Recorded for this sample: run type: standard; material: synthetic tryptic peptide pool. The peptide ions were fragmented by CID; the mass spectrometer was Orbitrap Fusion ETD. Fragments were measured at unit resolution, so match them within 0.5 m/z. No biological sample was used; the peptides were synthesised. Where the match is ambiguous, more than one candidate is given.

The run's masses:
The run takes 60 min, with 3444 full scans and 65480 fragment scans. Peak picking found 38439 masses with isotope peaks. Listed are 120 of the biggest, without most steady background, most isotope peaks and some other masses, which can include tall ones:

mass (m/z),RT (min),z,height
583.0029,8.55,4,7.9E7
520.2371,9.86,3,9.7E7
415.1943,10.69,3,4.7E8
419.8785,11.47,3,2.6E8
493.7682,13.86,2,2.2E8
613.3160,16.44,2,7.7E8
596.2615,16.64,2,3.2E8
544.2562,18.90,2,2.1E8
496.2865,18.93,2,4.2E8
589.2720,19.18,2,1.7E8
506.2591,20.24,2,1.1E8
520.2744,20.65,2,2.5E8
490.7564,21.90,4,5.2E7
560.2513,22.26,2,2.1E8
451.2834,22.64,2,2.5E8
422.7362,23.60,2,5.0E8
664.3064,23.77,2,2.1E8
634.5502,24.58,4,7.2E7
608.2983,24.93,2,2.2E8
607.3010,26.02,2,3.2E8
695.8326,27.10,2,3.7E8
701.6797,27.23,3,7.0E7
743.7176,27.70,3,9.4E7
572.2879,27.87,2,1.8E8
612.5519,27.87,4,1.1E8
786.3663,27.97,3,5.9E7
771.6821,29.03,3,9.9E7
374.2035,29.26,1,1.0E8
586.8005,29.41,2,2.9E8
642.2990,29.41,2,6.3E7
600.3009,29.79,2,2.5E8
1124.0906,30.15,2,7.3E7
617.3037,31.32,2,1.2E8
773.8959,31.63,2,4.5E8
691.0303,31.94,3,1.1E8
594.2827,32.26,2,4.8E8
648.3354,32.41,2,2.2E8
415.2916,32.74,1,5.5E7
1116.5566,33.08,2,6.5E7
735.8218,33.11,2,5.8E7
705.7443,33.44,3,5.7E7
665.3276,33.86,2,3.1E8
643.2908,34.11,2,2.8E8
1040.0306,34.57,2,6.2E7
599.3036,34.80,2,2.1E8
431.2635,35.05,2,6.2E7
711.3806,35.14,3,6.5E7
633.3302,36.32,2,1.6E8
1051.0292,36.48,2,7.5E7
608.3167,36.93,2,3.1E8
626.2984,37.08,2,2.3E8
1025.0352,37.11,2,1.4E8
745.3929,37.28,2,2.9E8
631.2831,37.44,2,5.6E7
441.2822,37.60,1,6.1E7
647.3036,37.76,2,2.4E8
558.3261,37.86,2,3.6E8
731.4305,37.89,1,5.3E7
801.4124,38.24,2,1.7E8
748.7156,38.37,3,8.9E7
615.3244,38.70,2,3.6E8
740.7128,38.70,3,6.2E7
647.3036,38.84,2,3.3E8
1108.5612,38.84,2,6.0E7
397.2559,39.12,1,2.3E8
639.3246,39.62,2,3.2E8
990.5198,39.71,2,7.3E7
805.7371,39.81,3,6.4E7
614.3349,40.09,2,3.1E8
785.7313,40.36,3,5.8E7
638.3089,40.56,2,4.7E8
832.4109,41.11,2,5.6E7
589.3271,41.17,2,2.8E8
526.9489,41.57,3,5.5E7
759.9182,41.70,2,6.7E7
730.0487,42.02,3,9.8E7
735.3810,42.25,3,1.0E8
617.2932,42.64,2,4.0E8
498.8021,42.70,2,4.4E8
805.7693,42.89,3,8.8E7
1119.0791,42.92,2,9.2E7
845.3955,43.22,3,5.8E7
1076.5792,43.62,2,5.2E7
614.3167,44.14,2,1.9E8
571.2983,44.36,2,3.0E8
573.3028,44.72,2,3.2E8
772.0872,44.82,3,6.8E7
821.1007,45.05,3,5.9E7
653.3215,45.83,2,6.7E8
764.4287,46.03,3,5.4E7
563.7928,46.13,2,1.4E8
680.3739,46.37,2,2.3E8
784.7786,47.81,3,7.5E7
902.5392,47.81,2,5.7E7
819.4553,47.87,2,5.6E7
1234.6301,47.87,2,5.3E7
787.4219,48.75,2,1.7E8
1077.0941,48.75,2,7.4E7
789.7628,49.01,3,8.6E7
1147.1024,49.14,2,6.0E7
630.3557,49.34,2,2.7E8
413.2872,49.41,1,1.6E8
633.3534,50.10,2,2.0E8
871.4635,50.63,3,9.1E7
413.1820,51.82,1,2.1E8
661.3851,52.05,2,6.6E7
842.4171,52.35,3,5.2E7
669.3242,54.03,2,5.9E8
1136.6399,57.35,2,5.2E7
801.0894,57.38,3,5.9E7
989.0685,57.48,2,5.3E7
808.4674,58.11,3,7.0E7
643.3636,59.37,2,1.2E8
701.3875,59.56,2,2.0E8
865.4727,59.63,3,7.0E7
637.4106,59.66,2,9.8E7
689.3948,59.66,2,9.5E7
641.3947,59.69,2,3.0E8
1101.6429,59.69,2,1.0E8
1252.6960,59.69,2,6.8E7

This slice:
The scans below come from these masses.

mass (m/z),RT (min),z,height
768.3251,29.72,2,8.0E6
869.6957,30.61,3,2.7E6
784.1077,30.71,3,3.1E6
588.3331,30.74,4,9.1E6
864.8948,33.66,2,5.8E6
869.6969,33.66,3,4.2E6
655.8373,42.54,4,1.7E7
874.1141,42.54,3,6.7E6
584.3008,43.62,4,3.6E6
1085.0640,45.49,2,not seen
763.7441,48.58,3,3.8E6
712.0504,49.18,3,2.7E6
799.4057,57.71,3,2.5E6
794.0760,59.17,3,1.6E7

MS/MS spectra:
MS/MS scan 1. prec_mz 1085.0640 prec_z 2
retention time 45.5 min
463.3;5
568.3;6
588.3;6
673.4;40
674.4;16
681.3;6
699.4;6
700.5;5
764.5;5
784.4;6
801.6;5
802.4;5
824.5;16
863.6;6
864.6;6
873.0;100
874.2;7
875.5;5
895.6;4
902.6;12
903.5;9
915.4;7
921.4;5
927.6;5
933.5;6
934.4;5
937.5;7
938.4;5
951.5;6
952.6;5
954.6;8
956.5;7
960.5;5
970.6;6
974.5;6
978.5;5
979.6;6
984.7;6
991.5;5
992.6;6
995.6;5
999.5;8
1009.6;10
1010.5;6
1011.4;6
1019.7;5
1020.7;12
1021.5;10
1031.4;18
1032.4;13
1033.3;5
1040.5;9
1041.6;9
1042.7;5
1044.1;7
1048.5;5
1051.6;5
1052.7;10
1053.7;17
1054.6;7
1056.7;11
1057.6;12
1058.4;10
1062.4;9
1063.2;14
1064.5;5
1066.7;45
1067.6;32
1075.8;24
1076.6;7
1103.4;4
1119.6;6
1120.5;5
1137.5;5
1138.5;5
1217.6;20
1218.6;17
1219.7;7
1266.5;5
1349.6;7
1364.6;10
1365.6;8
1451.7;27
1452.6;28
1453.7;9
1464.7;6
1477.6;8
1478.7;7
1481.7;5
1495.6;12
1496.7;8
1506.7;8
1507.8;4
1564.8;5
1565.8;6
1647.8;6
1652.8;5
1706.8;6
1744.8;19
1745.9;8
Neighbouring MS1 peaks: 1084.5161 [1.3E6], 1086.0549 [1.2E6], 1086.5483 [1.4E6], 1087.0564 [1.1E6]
Possible sequences: {"PVVEPPPFSGSDLC(+57.02)VAGVSVR": "90%"}
Fragment ions: 588.3: y_6, 824.5: y_16 2+, 863.6: b_8, 873.0: y_17 2+, 960.5: y_9, 1057.6: y_10-H2O, 1058.4: y_10-H2O iso1, 1464.7: b_14-H2O, 1647.8: y_16, 1652.8: b_16, 1744.8: y_17, 1745.9: y_17 iso1

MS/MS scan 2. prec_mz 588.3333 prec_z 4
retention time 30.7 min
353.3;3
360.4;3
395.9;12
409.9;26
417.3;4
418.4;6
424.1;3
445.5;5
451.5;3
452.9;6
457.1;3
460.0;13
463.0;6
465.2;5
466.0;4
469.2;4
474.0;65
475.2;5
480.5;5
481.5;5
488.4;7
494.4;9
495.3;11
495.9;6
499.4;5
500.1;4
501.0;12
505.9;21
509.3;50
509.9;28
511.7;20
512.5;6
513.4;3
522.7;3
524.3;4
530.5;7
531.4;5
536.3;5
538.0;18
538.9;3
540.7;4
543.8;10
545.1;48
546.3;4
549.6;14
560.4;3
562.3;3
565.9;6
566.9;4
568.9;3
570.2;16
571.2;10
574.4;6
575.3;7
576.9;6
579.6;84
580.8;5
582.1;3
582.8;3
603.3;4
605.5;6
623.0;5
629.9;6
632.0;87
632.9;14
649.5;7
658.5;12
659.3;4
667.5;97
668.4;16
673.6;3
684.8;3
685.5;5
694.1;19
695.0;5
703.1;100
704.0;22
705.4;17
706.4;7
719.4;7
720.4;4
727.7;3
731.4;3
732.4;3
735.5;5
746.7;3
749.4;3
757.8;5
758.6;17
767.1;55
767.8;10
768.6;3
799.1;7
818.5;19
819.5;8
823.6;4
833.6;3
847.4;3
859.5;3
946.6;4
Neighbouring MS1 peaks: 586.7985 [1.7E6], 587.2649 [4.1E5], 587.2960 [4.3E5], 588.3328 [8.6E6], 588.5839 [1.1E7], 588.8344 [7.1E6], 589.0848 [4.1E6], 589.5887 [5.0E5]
Possible sequences: {"VANHVALLQAASTSKQQETLIK": "99%"}
Fragment ions: 409.9: b_8 2+, 474.0: b_9 2+, 494.4: y_8 2+, 509.3: b_10 2+, 511.7: y_14 3+, 538.0: y_9 2+, 545.1: b_11 2+, 549.6: y_15 3+, 603.3: y_5, 632.0: y_11 2+, 658.5: y_12-H2O 2+, 667.5: y_12 2+, 694.1: y_13-H2O 2+, 703.1: y_13 2+, 705.4: b_7, 706.4: b_7 iso1, 731.4: y_6, 767.1: y_14 2+, 818.5: b_8, 819.5: b_8 iso1, 859.5: y_7, 946.6: b_9

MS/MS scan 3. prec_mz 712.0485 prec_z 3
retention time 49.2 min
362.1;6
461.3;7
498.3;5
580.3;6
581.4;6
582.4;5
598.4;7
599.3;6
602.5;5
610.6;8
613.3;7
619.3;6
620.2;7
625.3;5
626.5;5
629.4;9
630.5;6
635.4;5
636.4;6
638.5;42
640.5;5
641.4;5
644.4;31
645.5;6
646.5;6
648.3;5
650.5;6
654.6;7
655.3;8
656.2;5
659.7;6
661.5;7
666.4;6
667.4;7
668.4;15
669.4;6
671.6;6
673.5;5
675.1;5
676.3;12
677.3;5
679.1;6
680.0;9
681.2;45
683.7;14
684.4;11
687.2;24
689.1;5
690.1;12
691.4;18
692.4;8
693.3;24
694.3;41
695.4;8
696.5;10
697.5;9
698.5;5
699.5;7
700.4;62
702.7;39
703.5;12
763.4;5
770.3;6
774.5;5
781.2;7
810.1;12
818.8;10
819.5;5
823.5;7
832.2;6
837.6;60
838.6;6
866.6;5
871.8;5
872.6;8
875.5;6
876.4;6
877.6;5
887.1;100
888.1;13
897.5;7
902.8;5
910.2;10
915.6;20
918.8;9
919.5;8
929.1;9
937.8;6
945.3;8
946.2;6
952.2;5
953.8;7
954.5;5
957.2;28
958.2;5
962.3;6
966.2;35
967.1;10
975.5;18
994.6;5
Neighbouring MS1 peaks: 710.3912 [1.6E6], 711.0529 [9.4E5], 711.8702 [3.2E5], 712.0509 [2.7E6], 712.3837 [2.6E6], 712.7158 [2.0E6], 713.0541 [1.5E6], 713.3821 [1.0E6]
Possible sequences: {"LALSIASGLAHLHM(+15.99)EIVGTQG": "98%"}
Fragment ions: 362.1: y_4, 461.3: y_5, 498.3: b_5, 644.4: b_19 3+, 687.2: b_20 3+, 818.8: y_16 2+, 837.6: b_16 2+, 887.1: b_17 2+, 897.5: b_10, 915.6: b_18 2+, 957.2: b_19-H2O 2+, 966.2: b_19 2+, 975.5: y_19 2+

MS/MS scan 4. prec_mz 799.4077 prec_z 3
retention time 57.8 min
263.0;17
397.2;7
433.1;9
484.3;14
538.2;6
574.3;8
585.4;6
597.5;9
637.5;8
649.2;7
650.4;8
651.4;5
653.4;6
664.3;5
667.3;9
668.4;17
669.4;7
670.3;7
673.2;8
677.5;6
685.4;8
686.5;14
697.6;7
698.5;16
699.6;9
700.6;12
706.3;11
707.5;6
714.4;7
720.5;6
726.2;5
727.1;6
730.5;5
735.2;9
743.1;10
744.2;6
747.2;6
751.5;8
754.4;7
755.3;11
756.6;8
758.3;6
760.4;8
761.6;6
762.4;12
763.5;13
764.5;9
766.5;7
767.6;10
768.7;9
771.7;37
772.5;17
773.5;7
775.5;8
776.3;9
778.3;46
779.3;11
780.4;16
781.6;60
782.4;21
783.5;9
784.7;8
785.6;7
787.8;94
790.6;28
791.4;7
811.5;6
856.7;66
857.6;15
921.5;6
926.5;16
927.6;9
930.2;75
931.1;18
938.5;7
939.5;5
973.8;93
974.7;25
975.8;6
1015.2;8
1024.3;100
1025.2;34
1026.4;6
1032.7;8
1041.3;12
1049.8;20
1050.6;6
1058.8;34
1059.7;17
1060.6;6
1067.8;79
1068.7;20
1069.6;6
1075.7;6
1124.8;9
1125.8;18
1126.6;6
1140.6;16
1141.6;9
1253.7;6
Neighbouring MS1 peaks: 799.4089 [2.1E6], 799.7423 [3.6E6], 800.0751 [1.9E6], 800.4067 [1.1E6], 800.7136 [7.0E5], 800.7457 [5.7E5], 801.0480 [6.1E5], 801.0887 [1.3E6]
Possible sequences: {"M(+15.99)DSTSFLPTFLDVDLTISHIK": "99%"}
Fragment ions: 263.0: b_2, 397.2: y_3, 433.1: b_4-H2O, 484.3: y_4, 538.2: b_5, 597.5: y_5, 667.3: b_6-H2O, 685.4: b_6, 686.5: b_12 2+, 698.5: y_6, 699.6: y_6 iso1, 751.5: y_13 2+, 811.5: y_7, 856.7: y_15 2+, 926.5: y_8, 927.6: y_8 iso1, 930.2: y_16 2+, 973.8: y_17 2+, 1024.3: y_18 2+, 1058.8: y_19-H2O 2+, 1067.8: y_19 2+, 1125.8: b_20 2+, 1140.6: y_10, 1141.6: y_10 iso1, 1253.7: y_11

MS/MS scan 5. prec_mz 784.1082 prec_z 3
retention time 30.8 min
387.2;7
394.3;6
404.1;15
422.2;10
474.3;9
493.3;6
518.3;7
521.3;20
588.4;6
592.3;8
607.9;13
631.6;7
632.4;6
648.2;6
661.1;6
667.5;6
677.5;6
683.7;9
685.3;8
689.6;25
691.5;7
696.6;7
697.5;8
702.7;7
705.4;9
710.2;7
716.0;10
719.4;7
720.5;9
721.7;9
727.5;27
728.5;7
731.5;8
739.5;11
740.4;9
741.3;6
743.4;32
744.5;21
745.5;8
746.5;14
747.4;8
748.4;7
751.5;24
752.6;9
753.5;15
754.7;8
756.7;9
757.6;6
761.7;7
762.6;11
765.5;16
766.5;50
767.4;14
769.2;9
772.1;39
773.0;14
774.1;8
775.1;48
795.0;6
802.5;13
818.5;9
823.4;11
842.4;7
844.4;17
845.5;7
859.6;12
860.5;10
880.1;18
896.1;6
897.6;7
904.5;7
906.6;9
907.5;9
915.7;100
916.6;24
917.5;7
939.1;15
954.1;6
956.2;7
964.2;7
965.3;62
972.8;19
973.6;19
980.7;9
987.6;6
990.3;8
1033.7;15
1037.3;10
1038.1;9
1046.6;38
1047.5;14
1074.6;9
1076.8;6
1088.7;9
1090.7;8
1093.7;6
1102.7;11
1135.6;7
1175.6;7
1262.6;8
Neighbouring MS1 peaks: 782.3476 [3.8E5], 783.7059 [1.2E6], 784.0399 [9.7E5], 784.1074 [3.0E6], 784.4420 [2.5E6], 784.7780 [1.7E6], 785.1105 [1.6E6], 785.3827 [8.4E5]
The same neutral mass as scan 2, at another charge and at about the same time. Shared peaks include scan 2's b_7, b_8, y_6, y_7 and y_12 2+.
Possible sequences: {"VANHVALLQAASTSKQQETLIK": "99%"}
Fragment ions: 404.1: b_4-H2O, 422.2: b_4, 474.3: y_4, 521.3: b_5, 592.3: b_6, 667.5: y_12 2+, 705.4: b_7, 731.5: y_6, 746.5: b_15 2+, 818.5: b_8, 823.4: y_15 2+, 859.6: y_7, 880.1: y_16 2+, 915.7: y_17 2+, 939.1: b_18 2+, 965.3: y_18 2+, 980.7: b_19-H2O 2+, 987.6: y_8, 1033.7: y_19 2+, 1074.6: y_9, 1088.7: b_11, 1090.7: y_20 2+, 1102.7: b_21 2+, 1262.6: y_11

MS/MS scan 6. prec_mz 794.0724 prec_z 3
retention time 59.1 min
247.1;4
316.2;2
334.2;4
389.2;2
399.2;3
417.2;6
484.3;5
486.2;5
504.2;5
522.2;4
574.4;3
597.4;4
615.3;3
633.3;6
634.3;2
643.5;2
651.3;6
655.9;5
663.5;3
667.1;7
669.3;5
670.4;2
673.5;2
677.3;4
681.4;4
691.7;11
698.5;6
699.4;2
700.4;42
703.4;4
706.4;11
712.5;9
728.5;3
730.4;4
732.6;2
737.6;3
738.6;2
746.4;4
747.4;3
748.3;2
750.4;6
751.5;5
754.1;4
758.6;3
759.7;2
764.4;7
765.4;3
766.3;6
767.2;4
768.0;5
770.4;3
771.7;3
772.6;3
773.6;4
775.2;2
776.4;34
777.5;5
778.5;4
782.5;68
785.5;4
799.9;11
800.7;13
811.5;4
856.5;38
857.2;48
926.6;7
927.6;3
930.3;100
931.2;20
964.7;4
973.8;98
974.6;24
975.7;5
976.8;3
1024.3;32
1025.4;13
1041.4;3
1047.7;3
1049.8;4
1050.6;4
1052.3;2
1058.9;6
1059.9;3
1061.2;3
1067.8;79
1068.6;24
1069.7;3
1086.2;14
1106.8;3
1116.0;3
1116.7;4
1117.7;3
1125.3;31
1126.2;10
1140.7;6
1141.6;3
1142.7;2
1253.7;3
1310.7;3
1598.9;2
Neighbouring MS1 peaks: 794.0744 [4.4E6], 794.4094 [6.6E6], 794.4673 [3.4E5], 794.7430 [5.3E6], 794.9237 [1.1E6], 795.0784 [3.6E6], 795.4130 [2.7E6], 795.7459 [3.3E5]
Against scan 4, this peptide measures about 16.01 Da lighter. Shared peaks include that scan's y_8, y_10, y_11, y_15 2+, y_16 2+, y_17 2+, y_18 2+ and y_19 2+. Moved by the same mass: scan 4's b_2 to 247.1, b_5 to 522.2, b_6 to 669.3.
Possible sequences: {"MDSTSFLPTFLDVDLTISHIK": "99%"}
Fragment ions: 247.1: b_2, 316.2: b_3-H2O, 334.2: b_3, 417.2: b_4-H2O, 484.3: y_4, 504.2: b_5-H2O, 522.2: b_5, 597.4: y_5, 651.3: b_6-H2O, 669.3: b_6, 670.4: b_6 iso1, 698.5: y_6, 699.4: y_6 iso1, 712.5: y_19 3+, 764.4: b_7-H2O, 765.4: b_7-H2O iso1, 776.4: b_14-H2O 2+, 782.5: b_7, 799.9: y_14 2+, 811.5: y_7, 856.5: y_15 2+, 926.6: y_8, 927.6: y_8 iso1, 930.3: y_16 2+, 973.8: y_17 2+, 1024.3: y_18 2+, 1067.8: y_19 2+, 1125.3: y_20 2+, 1140.7: y_10, 1141.6: y_10 iso1, 1253.7: y_11, 1598.9: y_14

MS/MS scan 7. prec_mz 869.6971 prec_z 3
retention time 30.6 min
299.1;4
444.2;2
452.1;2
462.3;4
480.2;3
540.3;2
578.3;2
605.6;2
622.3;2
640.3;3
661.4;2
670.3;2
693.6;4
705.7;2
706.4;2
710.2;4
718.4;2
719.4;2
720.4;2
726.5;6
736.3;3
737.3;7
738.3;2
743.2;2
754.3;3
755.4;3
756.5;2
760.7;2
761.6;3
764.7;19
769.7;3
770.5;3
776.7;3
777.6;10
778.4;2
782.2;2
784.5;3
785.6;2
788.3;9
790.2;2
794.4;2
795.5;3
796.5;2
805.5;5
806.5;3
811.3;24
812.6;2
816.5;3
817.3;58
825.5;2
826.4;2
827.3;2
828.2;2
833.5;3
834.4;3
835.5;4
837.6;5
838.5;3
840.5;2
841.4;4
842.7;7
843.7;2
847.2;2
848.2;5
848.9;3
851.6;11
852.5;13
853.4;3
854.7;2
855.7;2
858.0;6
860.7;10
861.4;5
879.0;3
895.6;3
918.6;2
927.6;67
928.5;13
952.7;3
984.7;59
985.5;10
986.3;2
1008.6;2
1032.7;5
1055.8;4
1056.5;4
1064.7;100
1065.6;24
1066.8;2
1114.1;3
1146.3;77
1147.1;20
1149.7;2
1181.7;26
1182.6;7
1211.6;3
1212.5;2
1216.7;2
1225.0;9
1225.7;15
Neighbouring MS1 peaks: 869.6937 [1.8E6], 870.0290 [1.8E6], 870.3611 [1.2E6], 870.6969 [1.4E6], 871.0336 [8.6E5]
Possible sequences: {"SASAYC(+57.02)NPSMQAEMHM(+15.99)EQSLYR": "70%", "SASAYC(+57.02)NPSMQAEM(+15.99)HMEQSLYR": "25%"}
Fragment ions for the leading candidate: 299.1: b_4-H2O, 462.3: b_5-H2O, 480.2: b_5, 622.3: b_6-H2O, 640.3: b_6, 736.3: b_7-H2O, 754.3: b_7, 764.7: y_18 3+ or b_14 2+, 788.3: y_19 3+, 795.5: y_6, 796.5: y_6 iso1, 817.3: y_20 3+, 835.5: y_13 2+, 851.6: b_8, 879.0: y_14 2+, 927.6: y_15 2+, 984.7: y_16 2+, 1064.7: y_17 2+, 1146.3: y_18 2+, 1181.7: y_19 2+, 1225.0: y_20 2+

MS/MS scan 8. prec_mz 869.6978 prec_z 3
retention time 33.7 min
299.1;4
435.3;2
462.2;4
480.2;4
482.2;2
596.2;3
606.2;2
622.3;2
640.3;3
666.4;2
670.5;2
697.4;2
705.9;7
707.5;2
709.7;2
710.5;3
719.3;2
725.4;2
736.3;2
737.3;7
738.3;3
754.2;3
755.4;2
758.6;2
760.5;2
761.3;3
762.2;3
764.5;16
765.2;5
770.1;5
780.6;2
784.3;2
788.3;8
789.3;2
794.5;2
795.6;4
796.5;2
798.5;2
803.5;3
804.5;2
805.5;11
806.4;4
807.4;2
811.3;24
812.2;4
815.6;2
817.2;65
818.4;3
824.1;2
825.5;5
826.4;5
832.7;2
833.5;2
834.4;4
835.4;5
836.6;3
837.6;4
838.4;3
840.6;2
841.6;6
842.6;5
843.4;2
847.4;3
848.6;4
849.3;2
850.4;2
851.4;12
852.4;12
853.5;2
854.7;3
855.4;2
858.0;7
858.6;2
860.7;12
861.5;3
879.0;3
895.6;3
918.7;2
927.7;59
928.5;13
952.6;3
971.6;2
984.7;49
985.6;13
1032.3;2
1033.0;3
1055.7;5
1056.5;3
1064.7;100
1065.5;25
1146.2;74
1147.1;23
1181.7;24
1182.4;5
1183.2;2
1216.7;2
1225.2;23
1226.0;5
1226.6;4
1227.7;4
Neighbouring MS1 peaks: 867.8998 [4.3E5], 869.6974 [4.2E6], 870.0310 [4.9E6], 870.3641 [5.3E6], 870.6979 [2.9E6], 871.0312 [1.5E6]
Possible sequences: {"SASAYC(+57.02)NPSMQAEM(+15.99)HMEQSLYR": "55%", "SASAYC(+57.02)NPSMQAEMHM(+15.99)EQSLYR": "40%"}
Fragment ions for the leading candidate: 299.1: b_4-H2O, 462.2: b_5-H2O, 480.2: b_5, 622.3: b_6-H2O, 640.3: b_6, 666.4: y_5, 705.9: y_11 2+, 736.3: b_7-H2O, 754.2: b_7, 755.4: b_7 iso1, 788.3: y_19 3+, 817.2: y_20 3+, 851.4: b_8, 879.0: y_14 2+, 927.7: y_15 2+, 984.7: y_16 2+, 1064.7: y_17 2+, 1146.2: y_18 2+, 1181.7: y_19 2+, 1225.2: y_20 2+

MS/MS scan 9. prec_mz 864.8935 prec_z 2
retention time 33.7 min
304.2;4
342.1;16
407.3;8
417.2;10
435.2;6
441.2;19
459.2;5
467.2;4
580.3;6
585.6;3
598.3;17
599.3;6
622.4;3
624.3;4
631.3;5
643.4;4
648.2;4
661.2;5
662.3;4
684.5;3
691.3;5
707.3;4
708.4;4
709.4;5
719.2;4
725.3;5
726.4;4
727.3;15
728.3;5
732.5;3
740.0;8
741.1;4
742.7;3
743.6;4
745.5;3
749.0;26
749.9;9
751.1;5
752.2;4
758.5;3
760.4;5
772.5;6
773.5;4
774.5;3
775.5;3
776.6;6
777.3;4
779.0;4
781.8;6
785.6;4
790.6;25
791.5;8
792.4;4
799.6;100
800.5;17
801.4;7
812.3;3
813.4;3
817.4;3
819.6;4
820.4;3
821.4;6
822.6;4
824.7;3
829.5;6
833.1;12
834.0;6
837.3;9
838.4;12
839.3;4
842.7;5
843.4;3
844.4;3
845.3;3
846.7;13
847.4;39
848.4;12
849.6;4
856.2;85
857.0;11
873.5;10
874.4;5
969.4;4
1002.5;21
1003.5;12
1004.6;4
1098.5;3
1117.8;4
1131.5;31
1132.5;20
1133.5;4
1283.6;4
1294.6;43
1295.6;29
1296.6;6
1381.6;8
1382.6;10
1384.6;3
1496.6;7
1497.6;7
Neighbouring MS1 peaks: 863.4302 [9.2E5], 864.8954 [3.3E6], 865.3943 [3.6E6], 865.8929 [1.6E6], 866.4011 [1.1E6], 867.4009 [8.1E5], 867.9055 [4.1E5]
Possible sequences: {"TENTGKEIEEYSDTL": "99%"}
Fragment ions: 417.2: y_4-H2O, 435.2: y_4, 580.3: y_5-H2O, 598.3: y_5, 599.3: y_5 iso1, 631.3: b_6, 727.3: y_6, 728.3: y_6 iso1, 749.0: b_13 2+, 760.4: b_7, 799.6: b_14 2+, 838.4: y_7-H2O, 839.3: y_7-H2O iso1, 873.5: b_8, 874.4: b_8 iso1, 969.4: y_8, 1002.5: b_9, 1003.5: b_9 iso1, 1098.5: y_9, 1131.5: b_10, 1132.5: b_10 iso1, 1283.6: y_11, 1294.6: b_11, 1295.6: b_11 iso1, 1381.6: b_12, 1384.6: y_12, 1496.6: b_13, 1497.6: b_13 iso1

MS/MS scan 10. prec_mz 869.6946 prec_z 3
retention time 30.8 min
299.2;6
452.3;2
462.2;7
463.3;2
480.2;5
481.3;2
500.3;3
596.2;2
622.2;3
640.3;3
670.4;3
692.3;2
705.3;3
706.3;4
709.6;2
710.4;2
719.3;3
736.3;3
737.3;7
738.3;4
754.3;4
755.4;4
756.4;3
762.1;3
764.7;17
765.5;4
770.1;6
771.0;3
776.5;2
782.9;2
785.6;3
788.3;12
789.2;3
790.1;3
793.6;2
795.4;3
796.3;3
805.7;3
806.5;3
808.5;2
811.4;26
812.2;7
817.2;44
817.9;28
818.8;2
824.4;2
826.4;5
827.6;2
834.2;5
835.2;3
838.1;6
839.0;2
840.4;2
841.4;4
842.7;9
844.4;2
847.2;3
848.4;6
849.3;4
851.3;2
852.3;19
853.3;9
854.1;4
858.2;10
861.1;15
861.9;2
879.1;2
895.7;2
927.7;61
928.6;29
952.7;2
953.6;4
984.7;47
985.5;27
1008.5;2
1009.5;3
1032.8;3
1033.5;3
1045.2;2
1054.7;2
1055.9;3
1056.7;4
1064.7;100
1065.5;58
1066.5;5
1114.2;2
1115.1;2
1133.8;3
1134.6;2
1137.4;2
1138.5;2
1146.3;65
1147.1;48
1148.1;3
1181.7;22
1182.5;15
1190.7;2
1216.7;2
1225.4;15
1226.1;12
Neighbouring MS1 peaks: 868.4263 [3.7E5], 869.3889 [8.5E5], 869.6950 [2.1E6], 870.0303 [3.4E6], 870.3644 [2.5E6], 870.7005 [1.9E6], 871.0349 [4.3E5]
Possible sequences: {"SASAYC(+57.02)NPSMQAEMHM(+15.99)EQSLYR": "50%", "SASAYC(+57.02)NPSMQAEM(+15.99)HMEQSLYR": "45%", "SASAYC(+57.02)NPSM(+15.99)QAEMHMEQSLYR": "5%"}
Fragment ions for the leading candidate: 299.2: b_4-H2O, 462.2: b_5-H2O, 463.3: b_5-H2O iso1, 480.2: b_5, 481.3: b_5 iso1, 622.2: b_6-H2O, 640.3: b_6, 754.3: b_7, 764.7: y_18 3+ or b_14 2+, 788.3: y_19 3+, 795.4: y_6, 811.4: y_20-H2O 3+ or y_20-NH3 3+, 817.2: y_20 3+, 851.3: b_8, 927.7: y_15 2+, 984.7: y_16 2+, 1064.7: y_17 2+, 1146.3: y_18 2+, 1181.7: y_19 2+, 1225.4: y_20 2+

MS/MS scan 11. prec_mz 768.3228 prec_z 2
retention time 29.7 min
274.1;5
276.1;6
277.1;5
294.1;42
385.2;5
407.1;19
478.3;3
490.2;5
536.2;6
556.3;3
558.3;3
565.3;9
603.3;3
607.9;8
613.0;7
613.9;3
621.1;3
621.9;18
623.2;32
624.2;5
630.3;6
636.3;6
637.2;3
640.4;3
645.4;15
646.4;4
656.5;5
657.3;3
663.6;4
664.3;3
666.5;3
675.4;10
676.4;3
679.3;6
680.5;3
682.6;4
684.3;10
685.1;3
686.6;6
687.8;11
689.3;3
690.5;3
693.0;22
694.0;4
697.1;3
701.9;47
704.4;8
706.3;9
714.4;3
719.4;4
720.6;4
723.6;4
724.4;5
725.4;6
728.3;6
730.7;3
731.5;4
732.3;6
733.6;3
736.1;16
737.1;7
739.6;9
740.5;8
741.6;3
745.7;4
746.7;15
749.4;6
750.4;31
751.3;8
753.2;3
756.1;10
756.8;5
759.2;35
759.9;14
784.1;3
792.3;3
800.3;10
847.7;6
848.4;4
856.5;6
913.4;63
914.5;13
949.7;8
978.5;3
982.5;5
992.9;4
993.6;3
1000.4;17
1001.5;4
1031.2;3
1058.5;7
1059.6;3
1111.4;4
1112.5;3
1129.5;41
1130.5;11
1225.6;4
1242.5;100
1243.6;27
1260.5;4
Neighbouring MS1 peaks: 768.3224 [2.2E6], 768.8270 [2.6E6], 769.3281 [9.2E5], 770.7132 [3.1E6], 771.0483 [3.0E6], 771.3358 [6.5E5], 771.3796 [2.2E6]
Possible sequences: {"ADFSHNQISEIC(+57.02)D": "99%"}
Fragment ions: 294.1: y_2, 407.1: y_3, 536.2: y_4, 565.3: b_10 2+, 621.9: b_11 2+, 623.2: y_5, 624.2: y_5 iso1, 675.4: y_11 2+, 701.9: b_12 2+, 759.2: parent-H2O 2+, 800.3: b_7, 913.4: b_8, 914.5: b_8 iso1, 982.5: b_9-H2O, 1000.4: b_9, 1001.5: b_9 iso1, 1111.4: b_10-H2O, 1129.5: b_10, 1130.5: b_10 iso1, 1225.6: b_11-NH3, 1242.5: b_11, 1243.6: b_11 iso1

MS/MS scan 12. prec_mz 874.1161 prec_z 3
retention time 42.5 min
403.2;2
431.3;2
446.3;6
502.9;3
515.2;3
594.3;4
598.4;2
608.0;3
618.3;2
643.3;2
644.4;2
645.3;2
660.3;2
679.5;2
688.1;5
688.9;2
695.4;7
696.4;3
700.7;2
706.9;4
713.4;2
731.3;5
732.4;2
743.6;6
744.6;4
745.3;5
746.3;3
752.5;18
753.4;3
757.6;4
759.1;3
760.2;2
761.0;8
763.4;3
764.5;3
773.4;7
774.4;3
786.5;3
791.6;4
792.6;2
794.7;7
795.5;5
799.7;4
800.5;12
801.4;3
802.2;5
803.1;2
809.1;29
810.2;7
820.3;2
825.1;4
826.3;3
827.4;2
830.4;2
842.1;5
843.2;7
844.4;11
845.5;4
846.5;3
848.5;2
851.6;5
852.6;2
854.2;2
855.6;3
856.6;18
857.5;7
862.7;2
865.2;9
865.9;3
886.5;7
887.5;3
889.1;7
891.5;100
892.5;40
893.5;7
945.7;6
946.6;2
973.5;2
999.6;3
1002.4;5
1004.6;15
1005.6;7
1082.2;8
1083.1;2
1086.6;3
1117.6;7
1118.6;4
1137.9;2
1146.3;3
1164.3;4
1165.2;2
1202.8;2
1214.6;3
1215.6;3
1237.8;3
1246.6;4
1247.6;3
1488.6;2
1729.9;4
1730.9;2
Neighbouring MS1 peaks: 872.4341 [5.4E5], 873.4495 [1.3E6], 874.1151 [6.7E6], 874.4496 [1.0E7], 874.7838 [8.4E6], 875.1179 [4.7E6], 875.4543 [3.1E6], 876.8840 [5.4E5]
Possible sequences: {"SEIQC(+57.02)IIKNQC(+57.02)ELLPVTYHFK": "99%"}
Fragment ions: 431.3: y_3, 594.3: y_4, 608.0: b_10 2+, 618.3: b_5, 695.4: y_5, 696.4: y_5 iso1, 731.3: b_6, 732.4: b_6 iso1, 752.5: b_12 2+, 809.1: b_13 2+, 825.1: y_13 2+, 844.4: b_7, 845.5: b_7 iso1, 856.6: b_14-H2O 2+, 865.2: b_14 2+, 889.1: y_14 2+, 891.5: y_7, 892.5: y_7 iso1, 945.7: y_15 2+, 1004.6: y_8, 1005.6: y_8 iso1, 1082.2: y_17 2+, 1086.6: b_9, 1117.6: y_9, 1118.6: y_9 iso1, 1146.3: y_18 2+, 1214.6: b_10, 1237.8: b_20 2+, 1246.6: y_10, 1247.6: y_10 iso1, 1729.9: b_14, 1730.9: b_14 iso1

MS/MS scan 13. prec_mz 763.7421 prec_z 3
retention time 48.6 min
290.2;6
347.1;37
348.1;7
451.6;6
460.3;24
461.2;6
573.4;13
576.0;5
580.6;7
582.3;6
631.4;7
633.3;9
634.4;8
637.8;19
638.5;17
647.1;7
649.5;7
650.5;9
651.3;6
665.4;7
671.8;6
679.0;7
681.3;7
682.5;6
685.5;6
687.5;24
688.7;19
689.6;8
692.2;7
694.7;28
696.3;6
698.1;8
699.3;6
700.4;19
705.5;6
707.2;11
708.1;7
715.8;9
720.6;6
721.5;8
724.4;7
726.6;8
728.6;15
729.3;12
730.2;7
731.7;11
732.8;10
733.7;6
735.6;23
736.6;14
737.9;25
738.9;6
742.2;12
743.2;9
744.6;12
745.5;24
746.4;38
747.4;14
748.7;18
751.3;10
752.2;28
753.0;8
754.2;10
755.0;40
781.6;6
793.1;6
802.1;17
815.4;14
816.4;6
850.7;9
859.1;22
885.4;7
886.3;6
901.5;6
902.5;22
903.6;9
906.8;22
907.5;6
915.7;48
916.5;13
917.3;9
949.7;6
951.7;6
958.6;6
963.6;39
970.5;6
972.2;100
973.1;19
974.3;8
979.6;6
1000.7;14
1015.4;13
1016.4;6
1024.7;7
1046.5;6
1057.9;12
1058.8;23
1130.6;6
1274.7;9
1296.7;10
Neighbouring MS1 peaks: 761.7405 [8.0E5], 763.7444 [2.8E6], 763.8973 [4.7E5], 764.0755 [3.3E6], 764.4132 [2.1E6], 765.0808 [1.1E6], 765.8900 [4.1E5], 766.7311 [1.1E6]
Possible sequences: {"LLDHPVLEELDLSQNLIGDR": "99%"}
Fragment ions: 290.2: y_2, 347.1: y_3, 460.3: y_4, 573.4: y_5, 580.6: b_10 2+, 637.8: b_11 2+, 687.5: y_6, 694.7: b_12 2+, 737.9: b_13 2+, 751.3: y_13 2+, 802.1: b_14 2+, 815.4: y_7, 816.4: y_7 iso1, 859.1: b_15 2+, 885.4: y_8-NH3, 902.5: y_8, 903.6: y_8 iso1, 915.7: b_16 2+, 972.2: b_17 2+, 1000.7: b_18 2+, 1015.4: y_9, 1016.4: y_9 iso1, 1046.5: b_9, 1057.9: b_19 2+, 1130.6: y_10, 1274.7: b_11

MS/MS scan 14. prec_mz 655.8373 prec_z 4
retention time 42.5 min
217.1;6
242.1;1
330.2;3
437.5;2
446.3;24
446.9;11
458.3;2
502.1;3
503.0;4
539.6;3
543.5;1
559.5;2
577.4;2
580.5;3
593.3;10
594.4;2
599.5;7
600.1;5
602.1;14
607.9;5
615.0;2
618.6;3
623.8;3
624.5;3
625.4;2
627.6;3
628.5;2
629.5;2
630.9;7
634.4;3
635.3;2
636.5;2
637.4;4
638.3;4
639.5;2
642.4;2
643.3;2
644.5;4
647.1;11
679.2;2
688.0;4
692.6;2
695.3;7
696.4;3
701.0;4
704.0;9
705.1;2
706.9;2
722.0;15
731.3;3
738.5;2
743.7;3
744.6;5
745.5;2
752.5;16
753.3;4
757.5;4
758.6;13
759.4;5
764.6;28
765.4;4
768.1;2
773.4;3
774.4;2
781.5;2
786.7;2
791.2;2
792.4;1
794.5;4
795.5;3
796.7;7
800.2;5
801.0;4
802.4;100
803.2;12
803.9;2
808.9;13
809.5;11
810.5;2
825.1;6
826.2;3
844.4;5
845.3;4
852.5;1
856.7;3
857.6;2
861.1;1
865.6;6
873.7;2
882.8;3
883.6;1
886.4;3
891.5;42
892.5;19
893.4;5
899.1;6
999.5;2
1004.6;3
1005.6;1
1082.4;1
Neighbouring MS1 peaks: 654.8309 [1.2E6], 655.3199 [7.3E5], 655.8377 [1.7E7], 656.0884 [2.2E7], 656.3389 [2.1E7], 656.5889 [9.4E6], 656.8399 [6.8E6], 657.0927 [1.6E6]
The same neutral mass as scan 12, in a different charge state and at about the same time. Recurring here: that scan's b_10 2+, b_12 2+, b_13 2+, b_14 2+, y_5, y_7, y_8 and y_13 2+.
Possible sequences: {"SEIQC(+57.02)IIKNQC(+57.02)ELLPVTYHFK": "99%"}
Fragment ions: 217.1: b_2, 330.2: b_3, 446.3: y_7 2+, 593.3: y_14 3+, 607.9: b_10 2+, 623.8: y_10 2+, 688.0: b_11 2+, 695.3: y_5, 696.4: y_5 iso1, 704.0: y_11 2+, 722.0: y_17 3+, 731.3: b_6, 752.5: b_12 2+, 764.6: y_18 3+, 794.5: y_6, 795.5: y_6 iso1, 802.4: y_19 3+, 808.9: b_13 2+, 825.1: y_13 2+, 844.4: b_7, 865.6: b_14 2+, 891.5: y_7, 892.5: y_7 iso1, 1004.6: y_8, 1005.6: y_8 iso1

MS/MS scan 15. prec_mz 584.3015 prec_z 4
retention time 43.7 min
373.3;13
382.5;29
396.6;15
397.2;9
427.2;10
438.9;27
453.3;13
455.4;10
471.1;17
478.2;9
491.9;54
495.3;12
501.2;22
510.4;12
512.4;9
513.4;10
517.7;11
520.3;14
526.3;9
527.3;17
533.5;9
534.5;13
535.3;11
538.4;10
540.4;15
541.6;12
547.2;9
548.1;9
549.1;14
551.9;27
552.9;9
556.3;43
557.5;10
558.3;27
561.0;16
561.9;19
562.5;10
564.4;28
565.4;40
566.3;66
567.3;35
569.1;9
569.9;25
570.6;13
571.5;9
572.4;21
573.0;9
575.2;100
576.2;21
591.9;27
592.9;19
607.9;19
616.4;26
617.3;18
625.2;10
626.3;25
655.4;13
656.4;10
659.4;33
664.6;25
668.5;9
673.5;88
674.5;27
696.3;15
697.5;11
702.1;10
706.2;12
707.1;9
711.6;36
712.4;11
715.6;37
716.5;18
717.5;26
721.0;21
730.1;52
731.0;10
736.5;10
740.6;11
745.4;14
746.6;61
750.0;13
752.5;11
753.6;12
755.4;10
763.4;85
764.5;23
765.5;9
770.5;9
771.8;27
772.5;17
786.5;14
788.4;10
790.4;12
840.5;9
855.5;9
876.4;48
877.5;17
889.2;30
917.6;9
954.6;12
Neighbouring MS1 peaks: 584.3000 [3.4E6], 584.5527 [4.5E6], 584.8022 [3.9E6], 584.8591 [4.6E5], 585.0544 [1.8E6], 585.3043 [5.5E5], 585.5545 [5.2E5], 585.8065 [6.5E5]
Possible sequences: {"PSEIMPHIYNYLIFDKPEK": "99%"}
Fragment ions: 373.3: y_3, 427.2: b_4, 501.2: y_4, 558.3: b_5, 591.9: b_10 2+, 616.4: y_5, 655.4: b_6, 673.5: b_11 2+, 715.6: y_11 2+, 730.1: b_12 2+, 746.6: y_18 3+, 763.4: y_6, 764.5: y_6 iso1, 786.5: b_13 2+, 840.5: y_13 2+, 876.4: y_7, 877.5: y_7 iso1, 889.2: y_14 2+, 917.6: b_15 2+, 954.6: y_15 2+

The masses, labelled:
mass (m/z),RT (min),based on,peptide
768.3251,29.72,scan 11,ADFSHNQISEIC(+57.02)D
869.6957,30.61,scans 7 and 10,SASAYC(+57.02)NPSMQAEMHM(+15.99)EQSLYR (site uncertain)
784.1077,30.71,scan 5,VANHVALLQAASTSKQQETLIK
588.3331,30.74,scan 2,VANHVALLQAASTSKQQETLIK
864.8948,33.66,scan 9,TENTGKEIEEYSDTL
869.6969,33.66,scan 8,SASAYC(+57.02)NPSMQAEM(+15.99)HMEQSLYR (site uncertain)
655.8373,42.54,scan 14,SEIQC(+57.02)IIKNQC(+57.02)ELLPVTYHFK
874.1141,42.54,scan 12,SEIQC(+57.02)IIKNQC(+57.02)ELLPVTYHFK
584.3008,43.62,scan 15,PSEIMPHIYNYLIFDKPEK
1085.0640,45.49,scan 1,PVVEPPPFSGSDLC(+57.02)VAGVSVR
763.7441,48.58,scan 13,LLDHPVLEELDLSQNLIGDR
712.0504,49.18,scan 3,LALSIASGLAHLHM(+15.99)EIVGTQG
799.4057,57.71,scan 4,M(+15.99)DSTSFLPTFLDVDLTISHIK
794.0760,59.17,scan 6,MDSTSFLPTFLDVDLTISHIK